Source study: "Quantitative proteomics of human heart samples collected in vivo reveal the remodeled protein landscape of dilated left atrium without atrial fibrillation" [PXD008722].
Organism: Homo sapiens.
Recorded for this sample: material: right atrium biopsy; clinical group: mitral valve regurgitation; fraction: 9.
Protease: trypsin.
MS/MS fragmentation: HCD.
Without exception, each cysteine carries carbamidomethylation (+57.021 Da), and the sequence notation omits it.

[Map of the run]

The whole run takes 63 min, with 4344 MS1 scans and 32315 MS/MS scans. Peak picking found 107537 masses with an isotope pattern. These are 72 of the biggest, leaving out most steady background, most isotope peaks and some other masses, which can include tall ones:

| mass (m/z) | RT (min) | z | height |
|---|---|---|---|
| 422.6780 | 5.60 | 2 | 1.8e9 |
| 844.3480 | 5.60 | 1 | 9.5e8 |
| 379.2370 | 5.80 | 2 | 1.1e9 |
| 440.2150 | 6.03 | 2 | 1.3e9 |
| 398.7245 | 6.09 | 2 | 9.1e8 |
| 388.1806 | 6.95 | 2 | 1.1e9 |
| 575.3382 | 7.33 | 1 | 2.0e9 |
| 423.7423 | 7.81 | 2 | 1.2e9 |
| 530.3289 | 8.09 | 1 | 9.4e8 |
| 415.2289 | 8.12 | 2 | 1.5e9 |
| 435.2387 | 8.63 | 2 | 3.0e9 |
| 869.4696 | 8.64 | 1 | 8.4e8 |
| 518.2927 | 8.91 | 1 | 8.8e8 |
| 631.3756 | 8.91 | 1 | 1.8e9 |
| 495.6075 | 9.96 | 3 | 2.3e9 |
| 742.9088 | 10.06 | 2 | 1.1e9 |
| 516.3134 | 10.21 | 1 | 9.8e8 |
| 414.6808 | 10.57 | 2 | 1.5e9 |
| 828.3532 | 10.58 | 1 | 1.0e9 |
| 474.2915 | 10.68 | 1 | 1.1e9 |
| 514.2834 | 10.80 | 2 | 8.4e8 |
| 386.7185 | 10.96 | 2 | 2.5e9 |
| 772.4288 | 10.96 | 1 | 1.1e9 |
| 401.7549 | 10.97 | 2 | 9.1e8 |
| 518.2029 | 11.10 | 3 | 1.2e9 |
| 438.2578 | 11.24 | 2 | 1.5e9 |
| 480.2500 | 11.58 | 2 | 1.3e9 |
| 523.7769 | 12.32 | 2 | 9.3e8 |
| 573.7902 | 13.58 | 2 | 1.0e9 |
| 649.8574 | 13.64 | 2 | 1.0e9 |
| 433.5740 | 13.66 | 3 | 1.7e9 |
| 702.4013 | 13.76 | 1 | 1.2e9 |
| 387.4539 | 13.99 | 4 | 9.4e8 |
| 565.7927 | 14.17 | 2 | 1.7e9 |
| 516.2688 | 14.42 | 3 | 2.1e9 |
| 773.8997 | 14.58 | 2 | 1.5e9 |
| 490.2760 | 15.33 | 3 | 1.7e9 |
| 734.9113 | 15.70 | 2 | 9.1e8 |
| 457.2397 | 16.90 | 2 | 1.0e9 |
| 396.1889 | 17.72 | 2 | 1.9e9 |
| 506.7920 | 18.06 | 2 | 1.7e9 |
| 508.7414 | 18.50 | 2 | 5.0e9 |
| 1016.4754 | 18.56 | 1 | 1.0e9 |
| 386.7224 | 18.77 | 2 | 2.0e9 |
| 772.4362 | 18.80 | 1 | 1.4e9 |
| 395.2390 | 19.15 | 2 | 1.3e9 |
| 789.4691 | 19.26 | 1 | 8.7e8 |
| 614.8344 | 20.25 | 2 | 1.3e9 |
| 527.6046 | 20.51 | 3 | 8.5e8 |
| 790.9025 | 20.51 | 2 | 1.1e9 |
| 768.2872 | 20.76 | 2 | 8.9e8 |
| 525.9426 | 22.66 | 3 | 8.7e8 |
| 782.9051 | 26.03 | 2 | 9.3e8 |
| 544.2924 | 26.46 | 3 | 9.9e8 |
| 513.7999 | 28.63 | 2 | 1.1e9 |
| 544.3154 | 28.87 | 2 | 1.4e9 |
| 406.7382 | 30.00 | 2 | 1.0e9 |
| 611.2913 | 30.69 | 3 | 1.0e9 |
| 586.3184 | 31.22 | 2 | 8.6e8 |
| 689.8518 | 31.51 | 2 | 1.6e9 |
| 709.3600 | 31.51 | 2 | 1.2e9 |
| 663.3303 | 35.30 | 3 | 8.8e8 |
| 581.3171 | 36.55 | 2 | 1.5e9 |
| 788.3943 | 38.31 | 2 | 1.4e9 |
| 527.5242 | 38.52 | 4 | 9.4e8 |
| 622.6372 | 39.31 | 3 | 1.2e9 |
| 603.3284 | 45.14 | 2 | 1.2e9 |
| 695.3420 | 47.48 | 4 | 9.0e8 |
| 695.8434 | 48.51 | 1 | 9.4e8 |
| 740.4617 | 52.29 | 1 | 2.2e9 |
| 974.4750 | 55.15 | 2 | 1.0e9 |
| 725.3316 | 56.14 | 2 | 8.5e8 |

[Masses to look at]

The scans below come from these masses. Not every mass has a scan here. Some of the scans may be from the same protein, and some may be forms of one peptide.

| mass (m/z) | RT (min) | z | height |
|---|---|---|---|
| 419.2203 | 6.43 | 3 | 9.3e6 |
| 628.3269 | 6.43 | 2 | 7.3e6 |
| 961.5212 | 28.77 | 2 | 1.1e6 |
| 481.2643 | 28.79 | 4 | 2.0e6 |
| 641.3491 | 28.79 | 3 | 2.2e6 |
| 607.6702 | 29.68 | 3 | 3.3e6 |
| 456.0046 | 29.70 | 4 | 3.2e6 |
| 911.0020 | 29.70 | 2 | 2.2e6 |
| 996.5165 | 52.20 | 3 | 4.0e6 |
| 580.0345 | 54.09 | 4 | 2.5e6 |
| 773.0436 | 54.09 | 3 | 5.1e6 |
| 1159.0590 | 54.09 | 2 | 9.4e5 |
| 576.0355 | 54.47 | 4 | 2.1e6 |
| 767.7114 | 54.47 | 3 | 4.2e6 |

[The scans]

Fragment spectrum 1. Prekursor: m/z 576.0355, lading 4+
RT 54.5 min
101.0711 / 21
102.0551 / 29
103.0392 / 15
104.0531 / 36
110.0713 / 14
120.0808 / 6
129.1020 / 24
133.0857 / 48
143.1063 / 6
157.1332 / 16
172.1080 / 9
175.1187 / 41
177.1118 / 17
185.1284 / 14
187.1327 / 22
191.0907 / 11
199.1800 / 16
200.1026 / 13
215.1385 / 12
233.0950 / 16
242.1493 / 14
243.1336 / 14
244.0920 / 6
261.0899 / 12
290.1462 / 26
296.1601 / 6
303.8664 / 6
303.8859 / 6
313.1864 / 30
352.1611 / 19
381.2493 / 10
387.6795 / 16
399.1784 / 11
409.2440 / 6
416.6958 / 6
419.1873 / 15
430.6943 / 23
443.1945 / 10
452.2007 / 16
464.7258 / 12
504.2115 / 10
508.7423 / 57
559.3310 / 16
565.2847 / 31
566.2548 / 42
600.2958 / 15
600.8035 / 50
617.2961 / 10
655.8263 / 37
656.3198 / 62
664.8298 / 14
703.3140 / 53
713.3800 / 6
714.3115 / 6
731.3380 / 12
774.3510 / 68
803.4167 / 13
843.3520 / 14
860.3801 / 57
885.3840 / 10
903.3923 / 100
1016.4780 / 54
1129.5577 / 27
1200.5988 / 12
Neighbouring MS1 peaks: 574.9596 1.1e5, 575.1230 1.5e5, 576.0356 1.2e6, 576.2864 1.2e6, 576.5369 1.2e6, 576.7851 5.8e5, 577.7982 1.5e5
Best match: MEKDLNELQALIEAHFEN[+0.9840]R 99%
Assignments:
101.0711 / 21 "imm Q"
102.0551 / 29 "imm E"
103.0392 / 15 "?"
104.0531 / 36 "imm M"
110.0713 / 14 "imm H"
120.0808 / 6 "imm F"
129.1020 / 24 "?"
133.0857 / 48 "?"
143.1063 / 6 "?"
157.1332 / 16 "AL-CO internal"
172.1080 / 9 "QA-CO internal"
175.1187 / 41 "y1"
177.1118 / 17 "?"
185.1284 / 14 "AL internal"
187.1327 / 22 "?"
191.0907 / 11 "?"
199.1800 / 16 "?"
200.1026 / 13 "QA internal"
215.1385 / 12 "EL-CO internal"
233.0950 / 16 "a2"
242.1493 / 14 "LQ internal"
243.1336 / 14 "EL internal"
244.0920 / 6 "NE internal"
261.0899 / 12 "b2"
290.1462 / 26 "y2"
296.1601 / 6 "?"
303.8664 / 6 "?"
303.8859 / 6 "?"
313.1864 / 30 "LQA internal"
352.1611 / 19 "y5 2+"
381.2493 / 10 "?"
387.6795 / 16 "y6 2+"
399.1784 / 11 "?"
409.2440 / 6 "?"
416.6958 / 6 "?"
419.1873 / 15 "y3"
430.6943 / 23 "b7 2+"
443.1945 / 10 "y7-H2O 2+"
452.2007 / 16 "y7 2+"
464.7258 / 12 "?"
504.2115 / 10 "b4"
508.7423 / 57 "y8 2+"
559.3310 / 16 "?"
565.2847 / 31 "y9 2+"
566.2548 / 42 "y4"
600.2958 / 15 "?"
600.8035 / 50 "y10 2+"
617.2961 / 10 "b5"
655.8263 / 37 "y11-H2O 2+"
656.3198 / 62 "y11-NH3 2+"
664.8298 / 14 "y11 2+"
703.3140 / 53 "y5"
713.3800 / 6 "?"
714.3115 / 6 "b6-NH3"
731.3380 / 12 "b6"
774.3510 / 68 "y6"
803.4167 / 13 "?"
843.3520 / 14 "b7-NH3"
860.3801 / 57 "b7"
885.3840 / 10 "y7-H2O"
903.3923 / 100 "y7"
1016.4780 / 54 "y8"
1129.5577 / 27 "y9"
1200.5988 / 12 "y10"

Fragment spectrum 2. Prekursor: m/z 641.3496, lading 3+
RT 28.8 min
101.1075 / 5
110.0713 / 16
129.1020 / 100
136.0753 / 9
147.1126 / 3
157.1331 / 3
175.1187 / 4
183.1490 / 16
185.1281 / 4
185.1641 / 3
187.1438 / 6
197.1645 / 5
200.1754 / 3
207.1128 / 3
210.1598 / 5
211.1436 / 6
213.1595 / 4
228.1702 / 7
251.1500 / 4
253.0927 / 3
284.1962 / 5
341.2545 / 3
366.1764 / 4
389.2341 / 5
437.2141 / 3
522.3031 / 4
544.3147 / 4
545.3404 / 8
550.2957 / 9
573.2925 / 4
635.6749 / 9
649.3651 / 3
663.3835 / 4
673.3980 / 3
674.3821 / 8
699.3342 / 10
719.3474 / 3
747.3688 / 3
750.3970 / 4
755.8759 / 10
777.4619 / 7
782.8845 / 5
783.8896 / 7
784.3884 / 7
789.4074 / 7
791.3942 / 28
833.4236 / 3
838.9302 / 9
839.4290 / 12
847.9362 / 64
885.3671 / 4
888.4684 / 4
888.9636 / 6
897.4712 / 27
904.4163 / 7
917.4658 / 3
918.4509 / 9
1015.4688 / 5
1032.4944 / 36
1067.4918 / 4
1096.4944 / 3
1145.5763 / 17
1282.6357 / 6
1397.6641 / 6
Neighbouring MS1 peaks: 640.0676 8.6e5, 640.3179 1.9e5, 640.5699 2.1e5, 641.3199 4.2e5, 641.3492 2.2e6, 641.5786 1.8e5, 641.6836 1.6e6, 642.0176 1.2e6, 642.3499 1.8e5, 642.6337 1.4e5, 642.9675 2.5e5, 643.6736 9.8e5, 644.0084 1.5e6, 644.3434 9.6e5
Best match: KVLAIDHLNEDQ[+0.9840]LREK 98%
Assignments:
101.1075 / 5 "a1"
110.0713 / 16 "imm H"
129.1020 / 100 "y1-H2O"
136.0753 / 9 "?"
147.1126 / 3 "y1"
157.1331 / 3 "LA-CO internal"
175.1187 / 4 "?"
183.1490 / 16 "?"
185.1281 / 4 "LA internal"
185.1641 / 3 "VL-CO internal"
187.1438 / 6 "?"
197.1645 / 5 "?"
200.1754 / 3 "a2"
207.1128 / 3 "?"
210.1598 / 5 "b2-H2O"
211.1436 / 6 "b2-NH3"
213.1595 / 4 "VL internal"
228.1702 / 7 "b2"
251.1500 / 4 "HL internal"
253.0927 / 3 "DH internal"
284.1962 / 5 "VLA internal"
341.2545 / 3 "b3"
366.1764 / 4 "IDH internal"
389.2341 / 5 "b7 2+"
437.2141 / 3 "AIDH internal"
522.3031 / 4 "?"
544.3147 / 4 "?"
545.3404 / 8 "y4"
550.2957 / 9 "?"
573.2925 / 4 "y9 2+"
635.6749 / 9 "prec-NH3 3+"
649.3651 / 3 "?"
663.3835 / 4 "?"
673.3980 / 3 "?"
674.3821 / 8 "y5"
699.3342 / 10 "y11 2+"
719.3474 / 3 "?"
747.3688 / 3 "y12-NH3 2+"
750.3970 / 4 "?"
755.8759 / 10 "y12 2+"
777.4619 / 7 "b7"
782.8845 / 5 "y13-NH3 2+"
783.8896 / 7 "?"
784.3884 / 7 "?"
789.4074 / 7 "y6"
791.3942 / 28 "y13 2+"
833.4236 / 3 "?"
838.9302 / 9 "y14-H2O 2+"
839.4290 / 12 "y14-NH3 2+"
847.9362 / 64 "y14 2+"
885.3671 / 4 "?"
888.4684 / 4 "b15 2+"
888.9636 / 6 "y15-NH3 2+"
897.4712 / 27 "y15 2+"
904.4163 / 7 "?"
917.4658 / 3 "?"
918.4509 / 9 "y7"
1015.4688 / 5 "y8-NH3"
1032.4944 / 36 "y8"
1067.4918 / 4 "?"
1096.4944 / 3 "?"
1145.5763 / 17 "y9"
1282.6357 / 6 "y10"
1397.6641 / 6 "y11"

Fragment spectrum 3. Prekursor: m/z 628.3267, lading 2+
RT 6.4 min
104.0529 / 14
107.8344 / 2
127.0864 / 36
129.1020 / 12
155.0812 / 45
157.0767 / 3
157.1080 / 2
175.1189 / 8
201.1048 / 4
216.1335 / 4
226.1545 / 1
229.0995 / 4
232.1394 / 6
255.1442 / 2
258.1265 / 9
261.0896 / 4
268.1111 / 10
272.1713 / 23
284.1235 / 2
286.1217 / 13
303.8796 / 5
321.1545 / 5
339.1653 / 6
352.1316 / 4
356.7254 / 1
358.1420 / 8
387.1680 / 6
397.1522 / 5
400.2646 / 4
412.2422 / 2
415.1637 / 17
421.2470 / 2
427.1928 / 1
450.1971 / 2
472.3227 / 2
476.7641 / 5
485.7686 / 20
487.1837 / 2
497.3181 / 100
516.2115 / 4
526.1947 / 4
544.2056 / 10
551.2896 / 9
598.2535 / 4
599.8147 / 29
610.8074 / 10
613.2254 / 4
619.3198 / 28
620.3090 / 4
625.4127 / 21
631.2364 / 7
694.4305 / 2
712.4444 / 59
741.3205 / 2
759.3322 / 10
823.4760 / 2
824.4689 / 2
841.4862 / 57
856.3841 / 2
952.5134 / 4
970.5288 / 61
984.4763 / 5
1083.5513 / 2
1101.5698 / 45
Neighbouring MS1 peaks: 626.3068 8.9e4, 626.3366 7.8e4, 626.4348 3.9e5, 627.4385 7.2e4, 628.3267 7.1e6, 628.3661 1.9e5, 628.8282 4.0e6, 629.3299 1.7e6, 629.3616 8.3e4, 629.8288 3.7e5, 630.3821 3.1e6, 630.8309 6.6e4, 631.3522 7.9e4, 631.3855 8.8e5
Best match: GPMEESKPKPR 99%
Assignments:
104.0529 / 14 "imm M"
107.8344 / 2 "?"
127.0864 / 36 "a2"
129.1020 / 12 "?"
155.0812 / 45 "b2"
157.0767 / 3 "?"
157.1080 / 2 "y1-H2O"
175.1189 / 8 "y1"
201.1048 / 4 "PM-CO internal"
216.1335 / 4 "SK internal"
226.1545 / 1 "KP internal"
229.0995 / 4 "PM internal"
232.1394 / 6 "?"
255.1442 / 2 "y2-NH3"
258.1265 / 9 "a3"
261.0896 / 4 "ME internal"
268.1111 / 10 "b3-H2O"
272.1713 / 23 "y2"
284.1235 / 2 "?"
286.1217 / 13 "b3"
303.8796 / 5 "?"
321.1545 / 5 "?"
339.1653 / 6 "?"
352.1316 / 4 "?"
356.7254 / 1 "y6 2+"
358.1420 / 8 "PME internal"
387.1680 / 6 "a4"
397.1522 / 5 "b4-H2O"
400.2646 / 4 "y3"
412.2422 / 2 "y7-H2O 2+"
415.1637 / 17 "b4"
421.2470 / 2 "y7 2+"
427.1928 / 1 "?"
450.1971 / 2 "?"
472.3227 / 2 "?"
476.7641 / 5 "y8-H2O 2+"
485.7686 / 20 "y8 2+"
487.1837 / 2 "PMEE internal"
497.3181 / 100 "y4"
516.2115 / 4 "a5"
526.1947 / 4 "b5-H2O"
544.2056 / 10 "b5"
551.2896 / 9 "y9 2+"
598.2535 / 4 "?"
599.8147 / 29 "y10 2+"
610.8074 / 10 "?"
613.2254 / 4 "b6-H2O"
619.3198 / 28 "prec-H2O 2+"
620.3090 / 4 "?"
625.4127 / 21 "y5"
631.2364 / 7 "b6"
694.4305 / 2 "y6-H2O"
712.4444 / 59 "y6"
741.3205 / 2 "b7-H2O"
759.3322 / 10 "b7"
823.4760 / 2 "y7-H2O"
824.4689 / 2 "?"
841.4862 / 57 "y7"
856.3841 / 2 "b8"
952.5134 / 4 "y8-H2O"
970.5288 / 61 "y8"
984.4763 / 5 "b9"
1083.5513 / 2 "y9-H2O"
1101.5698 / 45 "y9"

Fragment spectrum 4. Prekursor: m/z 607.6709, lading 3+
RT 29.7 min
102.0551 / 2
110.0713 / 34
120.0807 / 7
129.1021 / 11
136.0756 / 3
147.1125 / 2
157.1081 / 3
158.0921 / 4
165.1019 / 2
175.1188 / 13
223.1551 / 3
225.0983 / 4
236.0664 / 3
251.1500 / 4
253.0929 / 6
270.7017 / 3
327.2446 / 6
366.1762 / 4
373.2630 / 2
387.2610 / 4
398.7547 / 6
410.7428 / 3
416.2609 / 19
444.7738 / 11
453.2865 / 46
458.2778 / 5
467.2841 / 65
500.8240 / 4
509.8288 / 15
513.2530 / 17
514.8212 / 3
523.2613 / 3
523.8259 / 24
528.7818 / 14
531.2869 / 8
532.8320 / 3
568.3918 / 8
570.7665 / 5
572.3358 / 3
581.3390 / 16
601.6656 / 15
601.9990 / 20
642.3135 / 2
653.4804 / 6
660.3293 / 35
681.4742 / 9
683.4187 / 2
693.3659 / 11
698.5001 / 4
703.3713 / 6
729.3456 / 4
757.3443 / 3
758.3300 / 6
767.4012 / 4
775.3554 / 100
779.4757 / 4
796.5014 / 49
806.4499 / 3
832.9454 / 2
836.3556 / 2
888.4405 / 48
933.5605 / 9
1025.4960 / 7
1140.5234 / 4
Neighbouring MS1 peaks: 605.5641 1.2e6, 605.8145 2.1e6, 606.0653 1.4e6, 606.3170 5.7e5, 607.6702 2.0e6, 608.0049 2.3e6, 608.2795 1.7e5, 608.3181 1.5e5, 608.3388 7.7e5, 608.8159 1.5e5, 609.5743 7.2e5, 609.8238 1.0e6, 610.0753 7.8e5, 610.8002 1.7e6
Best match: RKVLAIDHLN[+0.9840]EDQLR 99%
Assignments:
102.0551 / 2 "imm E"
110.0713 / 34 "imm H"
120.0807 / 7 "?"
129.1021 / 11 "?"
136.0756 / 3 "?"
147.1125 / 2 "?"
157.1081 / 3 "y1-H2O"
158.0921 / 4 "y1-NH3"
165.1019 / 2 "?"
175.1188 / 13 "y1"
223.1551 / 3 "HL-CO internal"
225.0983 / 4 "DH-CO internal"
236.0664 / 3 "?"
251.1500 / 4 "HL internal"
253.0929 / 6 "DH internal"
270.7017 / 3 "?"
327.2446 / 6 "?"
366.1762 / 4 "IDH internal"
373.2630 / 2 "?"
387.2610 / 4 "?"
398.7547 / 6 "b7 2+"
410.7428 / 3 "?"
416.2609 / 19 "y3"
444.7738 / 11 "?"
453.2865 / 46 "?"
458.2778 / 5 "b8-H2O 2+"
467.2841 / 65 "b8 2+"
500.8240 / 4 "?"
509.8288 / 15 "?"
513.2530 / 17 "y8 2+"
514.8212 / 3 "b9-H2O 2+"
523.2613 / 3 "?"
523.8259 / 24 "b9 2+"
528.7818 / 14 "?"
531.2869 / 8 "y4"
532.8320 / 3 "?"
568.3918 / 8 "b5"
570.7665 / 5 "y9 2+"
572.3358 / 3 "b10-H2O 2+"
581.3390 / 16 "b10 2+"
601.6656 / 15 "prec-H2O 3+"
601.9990 / 20 "prec-NH3 3+"
642.3135 / 2 "y5-H2O"
653.4804 / 6 "a6"
660.3293 / 35 "y5"
681.4742 / 9 "b6"
683.4187 / 2 "?"
693.3659 / 11 "?"
698.5001 / 4 "?"
703.3713 / 6 "b12 2+"
729.3456 / 4 "?"
757.3443 / 3 "y6-H2O"
758.3300 / 6 "y6-NH3"
767.4012 / 4 "b13 2+"
775.3554 / 100 "y6"
779.4757 / 4 "b7-NH3"
796.5014 / 49 "b7"
806.4499 / 3 "?"
832.9454 / 2 "y14 2+"
836.3556 / 2 "?"
888.4405 / 48 "y7"
933.5605 / 9 "b8"
1025.4960 / 7 "y8"
1140.5234 / 4 "y9"

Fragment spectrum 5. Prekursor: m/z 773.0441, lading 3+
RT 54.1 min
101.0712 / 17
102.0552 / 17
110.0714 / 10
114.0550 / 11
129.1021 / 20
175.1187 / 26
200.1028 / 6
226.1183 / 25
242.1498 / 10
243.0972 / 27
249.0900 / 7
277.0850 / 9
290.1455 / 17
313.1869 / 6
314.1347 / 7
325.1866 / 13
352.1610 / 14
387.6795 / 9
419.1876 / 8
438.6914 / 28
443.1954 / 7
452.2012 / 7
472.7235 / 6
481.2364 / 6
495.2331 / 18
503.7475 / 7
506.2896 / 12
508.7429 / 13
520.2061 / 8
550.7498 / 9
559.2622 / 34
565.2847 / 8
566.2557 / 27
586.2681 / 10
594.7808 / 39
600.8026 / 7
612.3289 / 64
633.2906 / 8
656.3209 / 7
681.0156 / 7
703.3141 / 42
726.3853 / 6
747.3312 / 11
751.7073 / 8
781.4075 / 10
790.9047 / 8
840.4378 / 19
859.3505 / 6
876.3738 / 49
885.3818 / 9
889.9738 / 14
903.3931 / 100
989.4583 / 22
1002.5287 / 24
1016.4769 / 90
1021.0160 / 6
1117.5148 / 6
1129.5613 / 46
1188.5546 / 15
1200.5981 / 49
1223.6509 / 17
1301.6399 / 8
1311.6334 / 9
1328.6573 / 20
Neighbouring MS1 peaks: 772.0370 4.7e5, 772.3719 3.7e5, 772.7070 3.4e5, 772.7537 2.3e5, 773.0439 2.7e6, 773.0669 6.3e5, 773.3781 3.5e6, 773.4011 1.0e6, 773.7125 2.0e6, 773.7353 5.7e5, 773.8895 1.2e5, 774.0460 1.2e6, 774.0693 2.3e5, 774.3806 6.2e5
Against scan 1, the neutral mass is about 16.00 Da heavier. Shared peaks include scan 1's y7, y7 2+, y8, y8 2+, y9, y9 2+, y10 and y10 2+. Moved by the same mass: that scan's b2 to 277.0850, b4 to 520.2061, b5 to 633.2906, b6 to 747.3312, b7 to 876.3738.
Best match: M[+15.9949]EKDLNELQALIEAHFEN[+0.9840]R 99%
Assignments:
101.0712 / 17 "imm Q"
102.0552 / 17 "imm E"
110.0714 / 10 "imm H"
114.0550 / 11 "?"
129.1021 / 20 "?"
175.1187 / 26 "y1"
200.1028 / 6 "QA internal"
226.1183 / 25 "?"
242.1498 / 10 "LQ internal"
243.0972 / 27 "?"
249.0900 / 7 "a2"
277.0850 / 9 "b2"
290.1455 / 17 "y2"
313.1869 / 6 "LQA internal"
314.1347 / 7 "?"
325.1866 / 13 "?"
352.1610 / 14 "y5 2+"
387.6795 / 9 "y6 2+"
419.1876 / 8 "y3"
438.6914 / 28 "b7 2+"
443.1954 / 7 "y7-H2O 2+"
452.2012 / 7 "y7 2+"
472.7235 / 6 "?"
481.2364 / 6 "?"
495.2331 / 18 "b8 2+"
503.7475 / 7 "?"
506.2896 / 12 "?"
508.7429 / 13 "y8 2+"
520.2061 / 8 "b4"
550.7498 / 9 "b9-NH3 2+"
559.2622 / 34 "b9 2+"
565.2847 / 8 "y9 2+"
566.2557 / 27 "y4"
586.2681 / 10 "b10-NH3 2+"
594.7808 / 39 "b10 2+"
600.8026 / 7 "y10 2+"
612.3289 / 64 "?"
633.2906 / 8 "b5"
656.3209 / 7 "y11-NH3 2+"
681.0156 / 7 "y17 3+"
703.3141 / 42 "y5"
726.3853 / 6 "?"
747.3312 / 11 "b6"
751.7073 / 8 "prec-CH4SO 3+"
781.4075 / 10 "?"
790.9047 / 8 "?"
840.4378 / 19 "?"
859.3505 / 6 "b7-NH3"
876.3738 / 49 "b7"
885.3818 / 9 "y7-H2O"
889.9738 / 14 "?"
903.3931 / 100 "y7"
989.4583 / 22 "b8"
1002.5287 / 24 "?"
1016.4769 / 90 "y8"
1021.0160 / 6 "y17 2+"
1117.5148 / 6 "b9"
1129.5613 / 46 "y9"
1188.5546 / 15 "b10"
1200.5981 / 49 "y10"
1223.6509 / 17 "?"
1301.6399 / 8 "b11"
1311.6334 / 9 "y11-NH3"
1328.6573 / 20 "y11"

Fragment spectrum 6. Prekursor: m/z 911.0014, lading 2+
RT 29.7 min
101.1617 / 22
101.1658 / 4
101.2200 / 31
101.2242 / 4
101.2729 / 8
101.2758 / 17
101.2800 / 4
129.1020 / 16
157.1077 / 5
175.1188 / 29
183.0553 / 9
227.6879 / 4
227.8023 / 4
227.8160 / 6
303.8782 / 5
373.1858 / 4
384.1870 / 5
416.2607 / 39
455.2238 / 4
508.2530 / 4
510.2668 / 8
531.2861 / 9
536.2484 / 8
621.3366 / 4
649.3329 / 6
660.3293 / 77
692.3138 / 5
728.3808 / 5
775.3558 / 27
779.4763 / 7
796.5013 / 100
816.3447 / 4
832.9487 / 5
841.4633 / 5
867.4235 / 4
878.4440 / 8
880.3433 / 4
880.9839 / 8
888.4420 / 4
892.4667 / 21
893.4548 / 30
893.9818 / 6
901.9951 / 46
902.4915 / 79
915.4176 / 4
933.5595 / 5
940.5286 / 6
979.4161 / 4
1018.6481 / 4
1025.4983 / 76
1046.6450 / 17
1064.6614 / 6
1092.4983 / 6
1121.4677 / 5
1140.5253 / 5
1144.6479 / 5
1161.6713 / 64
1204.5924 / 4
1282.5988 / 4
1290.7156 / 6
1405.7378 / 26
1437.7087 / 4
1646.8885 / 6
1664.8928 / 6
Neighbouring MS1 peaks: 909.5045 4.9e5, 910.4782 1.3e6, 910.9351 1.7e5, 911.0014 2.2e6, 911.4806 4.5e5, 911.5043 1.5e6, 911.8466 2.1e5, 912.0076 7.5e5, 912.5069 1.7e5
The same neutral mass as scan 4, at another charge and at about the same time. Recurring here: that scan's y3, y4, y5, y6, y7, y8, y9 and y14 2+.
Best match: RKVLAIDHLN[+0.9840]EDQLR 99%
Assignments:
101.1617 / 22 "?"
101.1658 / 4 "?"
101.2200 / 31 "?"
101.2242 / 4 "?"
101.2729 / 8 "?"
101.2758 / 17 "?"
101.2800 / 4 "?"
129.1020 / 16 "?"
157.1077 / 5 "y1-H2O"
175.1188 / 29 "y1"
183.0553 / 9 "?"
227.6879 / 4 "?"
227.8023 / 4 "?"
227.8160 / 6 "?"
303.8782 / 5 "?"
373.1858 / 4 "?"
384.1870 / 5 "?"
416.2607 / 39 "y3"
455.2238 / 4 "?"
508.2530 / 4 "?"
510.2668 / 8 "?"
531.2861 / 9 "y4"
536.2484 / 8 "?"
621.3366 / 4 "?"
649.3329 / 6 "?"
660.3293 / 77 "y5"
692.3138 / 5 "?"
728.3808 / 5 "?"
775.3558 / 27 "y6"
779.4763 / 7 "b7-NH3"
796.5013 / 100 "b7"
816.3447 / 4 "?"
832.9487 / 5 "y14 2+"
841.4633 / 5 "?"
867.4235 / 4 "?"
878.4440 / 8 "?"
880.3433 / 4 "?"
880.9839 / 8 "?"
888.4420 / 4 "y7"
892.4667 / 21 "?"
893.4548 / 30 "?"
893.9818 / 6 "?"
901.9951 / 46 "prec-H2O 2+"
902.4915 / 79 "prec-NH3 2+"
915.4176 / 4 "?"
933.5595 / 5 "b8"
940.5286 / 6 "?"
979.4161 / 4 "?"
1018.6481 / 4 "a9"
1025.4983 / 76 "y8"
1046.6450 / 17 "b9"
1064.6614 / 6 "?"
1092.4983 / 6 "?"
1121.4677 / 5 "?"
1140.5253 / 5 "y9"
1144.6479 / 5 "b10-NH3"
1161.6713 / 64 "b10"
1204.5924 / 4 "?"
1282.5988 / 4 "?"
1290.7156 / 6 "b11"
1405.7378 / 26 "b12"
1437.7087 / 4 "?"
1646.8885 / 6 "b14"
1664.8928 / 6 "y14"

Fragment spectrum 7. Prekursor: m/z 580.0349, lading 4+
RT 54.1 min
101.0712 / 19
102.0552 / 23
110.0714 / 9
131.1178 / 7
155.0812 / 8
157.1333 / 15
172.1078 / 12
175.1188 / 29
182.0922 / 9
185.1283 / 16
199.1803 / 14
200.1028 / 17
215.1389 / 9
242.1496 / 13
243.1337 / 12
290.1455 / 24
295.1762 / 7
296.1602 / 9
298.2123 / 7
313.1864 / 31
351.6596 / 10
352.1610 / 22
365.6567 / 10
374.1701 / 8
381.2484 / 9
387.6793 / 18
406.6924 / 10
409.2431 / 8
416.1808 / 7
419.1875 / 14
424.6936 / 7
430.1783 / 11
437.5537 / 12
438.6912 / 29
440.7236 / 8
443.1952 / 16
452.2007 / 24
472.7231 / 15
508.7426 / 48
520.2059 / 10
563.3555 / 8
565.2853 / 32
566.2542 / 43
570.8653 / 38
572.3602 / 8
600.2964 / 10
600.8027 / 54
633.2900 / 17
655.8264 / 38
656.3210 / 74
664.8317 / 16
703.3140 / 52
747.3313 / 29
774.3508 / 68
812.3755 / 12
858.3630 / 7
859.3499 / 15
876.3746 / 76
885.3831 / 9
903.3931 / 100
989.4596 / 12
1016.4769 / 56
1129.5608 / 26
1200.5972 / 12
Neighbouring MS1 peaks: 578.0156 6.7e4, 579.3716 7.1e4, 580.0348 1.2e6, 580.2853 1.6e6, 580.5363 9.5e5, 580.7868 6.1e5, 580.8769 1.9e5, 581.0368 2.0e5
Same neutral mass as scan 5, in a different charge state and at about the same time. The peaks in common include scan 5's y7, y7 2+, y8, y8 2+, y9, y9 2+, y10 and y10 2+.
Best match: M[+15.9949]EKDLNELQALIEAHFEN[+0.9840]R 99%
Assignments:
101.0712 / 19 "imm Q"
102.0552 / 23 "imm E"
110.0714 / 9 "imm H"
131.1178 / 7 "?"
155.0812 / 8 "?"
157.1333 / 15 "AL-CO internal"
172.1078 / 12 "QA-CO internal"
175.1188 / 29 "y1"
182.0922 / 9 "?"
185.1283 / 16 "AL internal"
199.1803 / 14 "?"
200.1028 / 17 "QA internal"
215.1389 / 9 "EL-CO internal"
242.1496 / 13 "LQ internal"
243.1337 / 12 "EL internal"
290.1455 / 24 "y2"
295.1762 / 7 "?"
296.1602 / 9 "?"
298.2123 / 7 "ALI internal"
313.1864 / 31 "LQA internal"
351.6596 / 10 "?"
352.1610 / 22 "y5 2+"
365.6567 / 10 "b6-NH3 2+"
374.1701 / 8 "b6 2+"
381.2484 / 9 "?"
387.6793 / 18 "y6 2+"
406.6924 / 10 "?"
409.2431 / 8 "?"
416.1808 / 7 "?"
419.1875 / 14 "y3"
424.6936 / 7 "?"
430.1783 / 11 "b7-NH3 2+"
437.5537 / 12 "?"
438.6912 / 29 "b7 2+"
440.7236 / 8 "?"
443.1952 / 16 "y7-H2O 2+"
452.2007 / 24 "y7 2+"
472.7231 / 15 "?"
508.7426 / 48 "y8 2+"
520.2059 / 10 "b4"
563.3555 / 8 "?"
565.2853 / 32 "y9 2+"
566.2542 / 43 "y4"
570.8653 / 38 "?"
572.3602 / 8 "?"
600.2964 / 10 "?"
600.8027 / 54 "y10 2+"
633.2900 / 17 "b5"
655.8264 / 38 "y11-H2O 2+"
656.3210 / 74 "y11-NH3 2+"
664.8317 / 16 "y11 2+"
703.3140 / 52 "y5"
747.3313 / 29 "b6"
774.3508 / 68 "y6"
812.3755 / 12 "b7-CH4SO"
858.3630 / 7 "b7-H2O"
859.3499 / 15 "b7-NH3"
876.3746 / 76 "b7"
885.3831 / 9 "y7-H2O"
903.3931 / 100 "y7"
989.4596 / 12 "b8"
1016.4769 / 56 "y8"
1129.5608 / 26 "y9"
1200.5972 / 12 "y10"

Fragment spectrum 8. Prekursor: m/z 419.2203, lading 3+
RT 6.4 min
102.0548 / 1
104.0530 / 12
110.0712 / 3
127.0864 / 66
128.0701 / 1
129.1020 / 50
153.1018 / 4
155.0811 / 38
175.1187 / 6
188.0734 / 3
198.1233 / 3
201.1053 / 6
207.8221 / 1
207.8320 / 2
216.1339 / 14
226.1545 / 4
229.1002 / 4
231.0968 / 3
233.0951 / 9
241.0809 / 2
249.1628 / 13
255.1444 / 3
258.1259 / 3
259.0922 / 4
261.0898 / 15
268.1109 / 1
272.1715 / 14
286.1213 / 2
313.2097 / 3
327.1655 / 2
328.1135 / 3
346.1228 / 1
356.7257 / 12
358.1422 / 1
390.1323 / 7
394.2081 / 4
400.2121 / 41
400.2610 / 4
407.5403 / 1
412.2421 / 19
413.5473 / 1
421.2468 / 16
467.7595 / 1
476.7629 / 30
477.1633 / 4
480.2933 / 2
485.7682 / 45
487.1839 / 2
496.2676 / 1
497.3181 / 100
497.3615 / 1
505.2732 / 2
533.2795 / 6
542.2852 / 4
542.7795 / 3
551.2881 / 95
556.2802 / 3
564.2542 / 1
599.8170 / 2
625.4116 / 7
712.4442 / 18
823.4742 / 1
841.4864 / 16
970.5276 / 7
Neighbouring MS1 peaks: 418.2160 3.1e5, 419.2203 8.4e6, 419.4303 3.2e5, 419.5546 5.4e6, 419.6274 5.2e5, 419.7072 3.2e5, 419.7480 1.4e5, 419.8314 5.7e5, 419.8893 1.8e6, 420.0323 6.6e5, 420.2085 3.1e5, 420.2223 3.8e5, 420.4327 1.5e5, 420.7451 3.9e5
Same neutral mass as scan 3, at another charge and at about the same time. Shared peaks include scan 3's y6, y6 2+, y7, y7 2+, y8, y8 2+, y9 2+ and y10 2+.
Best match: GPMEESKPKPR 99%
Assignments:
102.0548 / 1 "imm E"
104.0530 / 12 "imm M"
110.0712 / 3 "?"
127.0864 / 66 "a2"
128.0701 / 1 "?"
129.1020 / 50 "?"
153.1018 / 4 "?"
155.0811 / 38 "b2"
175.1187 / 6 "y1"
188.0734 / 3 "?"
198.1233 / 3 "SK-H2O internal"
201.1053 / 6 "PM-CO internal"
207.8221 / 1 "?"
207.8320 / 2 "?"
216.1339 / 14 "SK internal"
226.1545 / 4 "KP internal"
229.1002 / 4 "PM internal"
231.0968 / 3 "EE-CO internal"
233.0951 / 9 "ME-CO internal"
241.0809 / 2 "EE-H2O internal"
249.1628 / 13 "y4 2+"
255.1444 / 3 "y2-NH3"
258.1259 / 3 "a3"
259.0922 / 4 "EE internal"
261.0898 / 15 "ME internal"
268.1109 / 1 "b3-H2O"
272.1715 / 14 "y2"
286.1213 / 2 "b3"
313.2097 / 3 "y5 2+"
327.1655 / 2 "?"
328.1135 / 3 "EES-H2O internal"
346.1228 / 1 "EES internal"
356.7257 / 12 "y6 2+"
358.1422 / 1 "PME internal"
390.1323 / 7 "MEE internal"
394.2081 / 4 "?"
400.2121 / 41 "y10 3+"
400.2610 / 4 "y3"
407.5403 / 1 "?"
412.2421 / 19 "y7-H2O 2+"
413.5473 / 1 "prec-NH3 3+"
421.2468 / 16 "y7 2+"
467.7595 / 1 "?"
476.7629 / 30 "y8-H2O 2+"
477.1633 / 4 "MEES internal"
480.2933 / 2 "y4-NH3"
485.7682 / 45 "y8 2+"
487.1839 / 2 "PMEE internal"
496.2676 / 1 "?"
497.3181 / 100 "y4"
497.3615 / 1 "?"
505.2732 / 2 "?"
533.2795 / 6 "?"
542.2852 / 4 "y9-H2O 2+"
542.7795 / 3 "y9-NH3 2+"
551.2881 / 95 "y9 2+"
556.2802 / 3 "?"
564.2542 / 1 "?"
599.8170 / 2 "y10 2+"
625.4116 / 7 "y5"
712.4442 / 18 "y6"
823.4742 / 1 "y7-H2O"
841.4864 / 16 "y7"
970.5276 / 7 "y8"

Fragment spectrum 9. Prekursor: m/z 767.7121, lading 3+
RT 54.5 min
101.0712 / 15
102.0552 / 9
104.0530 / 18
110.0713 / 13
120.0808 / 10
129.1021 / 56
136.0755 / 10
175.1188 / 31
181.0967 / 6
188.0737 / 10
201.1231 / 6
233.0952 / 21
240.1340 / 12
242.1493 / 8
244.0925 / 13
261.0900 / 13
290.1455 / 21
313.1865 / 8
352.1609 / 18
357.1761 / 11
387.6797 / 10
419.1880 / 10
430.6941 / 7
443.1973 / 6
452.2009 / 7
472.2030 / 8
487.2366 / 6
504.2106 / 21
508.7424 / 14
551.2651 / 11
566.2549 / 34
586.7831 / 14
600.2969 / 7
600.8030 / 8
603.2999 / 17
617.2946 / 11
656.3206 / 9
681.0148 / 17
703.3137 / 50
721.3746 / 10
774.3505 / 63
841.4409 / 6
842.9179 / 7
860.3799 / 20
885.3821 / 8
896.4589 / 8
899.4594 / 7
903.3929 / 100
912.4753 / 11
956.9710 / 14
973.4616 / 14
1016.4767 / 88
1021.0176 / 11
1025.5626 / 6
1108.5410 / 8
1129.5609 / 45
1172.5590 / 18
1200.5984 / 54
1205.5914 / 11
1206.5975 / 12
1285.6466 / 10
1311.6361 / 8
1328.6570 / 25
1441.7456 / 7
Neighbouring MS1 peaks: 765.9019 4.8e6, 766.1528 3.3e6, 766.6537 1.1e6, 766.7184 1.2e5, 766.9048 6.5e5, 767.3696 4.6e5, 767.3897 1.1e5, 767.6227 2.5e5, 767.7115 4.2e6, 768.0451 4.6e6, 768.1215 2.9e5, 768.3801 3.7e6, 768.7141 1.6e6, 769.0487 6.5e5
Same neutral mass as scan 1, in a different charge state and at about the same time. Shared peaks include that scan's y6 2+, y7, y7 2+, y8, y8 2+, y9, y10 and y10 2+.
Best match: MEKDLNELQALIEAHFEN[+0.9840]R 99%
Assignments:
101.0712 / 15 "imm Q"
102.0552 / 9 "imm E"
104.0530 / 18 "imm M"
110.0713 / 13 "imm H"
120.0808 / 10 "imm F"
129.1021 / 56 "?"
136.0755 / 10 "?"
175.1188 / 31 "y1"
181.0967 / 6 "?"
188.0737 / 10 "?"
201.1231 / 6 "?"
233.0952 / 21 "a2"
240.1340 / 12 "?"
242.1493 / 8 "LQ internal"
244.0925 / 13 "NE internal"
261.0900 / 13 "b2"
290.1455 / 21 "y2"
313.1865 / 8 "LQA internal"
352.1609 / 18 "y5 2+"
357.1761 / 11 "LNE internal"
387.6797 / 10 "y6 2+"
419.1880 / 10 "y3"
430.6941 / 7 "b7 2+"
443.1973 / 6 "y7-H2O 2+"
452.2009 / 7 "y7 2+"
472.2030 / 8 "DLNE internal"
487.2366 / 6 "b8 2+"
504.2106 / 21 "b4"
508.7424 / 14 "y8 2+"
551.2651 / 11 "b9 2+"
566.2549 / 34 "y4"
586.7831 / 14 "b10 2+"
600.2969 / 7 "?"
600.8030 / 8 "y10 2+"
603.2999 / 17 "?"
617.2946 / 11 "b5"
656.3206 / 9 "y11-NH3 2+"
681.0148 / 17 "y17 3+"
703.3137 / 50 "y5"
721.3746 / 10 "y12 2+"
774.3505 / 63 "y6"
841.4409 / 6 "?"
842.9179 / 7 "y14 2+"
860.3799 / 20 "b7"
885.3821 / 8 "y7-H2O"
896.4589 / 8 "?"
899.4594 / 7 "y15 2+"
903.3929 / 100 "y7"
912.4753 / 11 "?"
956.9710 / 14 "y16 2+"
973.4616 / 14 "b8"
1016.4767 / 88 "y8"
1021.0176 / 11 "y17 2+"
1025.5626 / 6 "?"
1108.5410 / 8 "?"
1129.5609 / 45 "y9"
1172.5590 / 18 "b10"
1200.5984 / 54 "y10"
1205.5914 / 11 "?"
1206.5975 / 12 "?"
1285.6466 / 10 "b11"
1311.6361 / 8 "y11-NH3"
1328.6570 / 25 "y11"
1441.7456 / 7 "y12"

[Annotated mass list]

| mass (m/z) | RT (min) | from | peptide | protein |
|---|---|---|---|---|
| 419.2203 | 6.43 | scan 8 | GPMEESKPKPR | TNNT2 |
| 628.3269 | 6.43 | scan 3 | GPMEESKPKPR | TNNT2 |
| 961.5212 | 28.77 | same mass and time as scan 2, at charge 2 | KVLAIDHLNEDQ[+0.9840]LREK | TNNT2 |
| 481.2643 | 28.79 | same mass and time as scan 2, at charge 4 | KVLAIDHLNEDQ[+0.9840]LREK | TNNT2 |
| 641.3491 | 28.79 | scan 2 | KVLAIDHLNEDQ[+0.9840]LREK | TNNT2 |
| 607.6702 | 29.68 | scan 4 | RKVLAIDHLN[+0.9840]EDQLR | TNNT2 |
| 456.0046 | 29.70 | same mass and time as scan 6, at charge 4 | RKVLAIDHLN[+0.9840]EDQLR | TNNT2 |
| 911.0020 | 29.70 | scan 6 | RKVLAIDHLN[+0.9840]EDQLR | TNNT2 |
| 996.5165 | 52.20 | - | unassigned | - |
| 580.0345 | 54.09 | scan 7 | M[+15.9949]EKDLNELQALIEAHFEN[+0.9840]R | TNNT2 |
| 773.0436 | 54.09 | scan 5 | M[+15.9949]EKDLNELQALIEAHFEN[+0.9840]R | TNNT2 |
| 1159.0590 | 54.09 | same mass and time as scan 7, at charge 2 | M[+15.9949]EKDLNELQALIEAHFEN[+0.9840]R | TNNT2 |
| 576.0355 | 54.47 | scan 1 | MEKDLNELQALIEAHFEN[+0.9840]R | TNNT2 |
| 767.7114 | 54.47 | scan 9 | MEKDLNELQALIEAHFEN[+0.9840]R | TNNT2 |

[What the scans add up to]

- Scans 1, 2, 3, 4, 5, 6, 7, 8 and 9: 4 peptides of Troponin T, cardiac muscle (TNNT2, P45379). These scans cover residues 68-78, 105-123 and 226-242 of its 298 residues.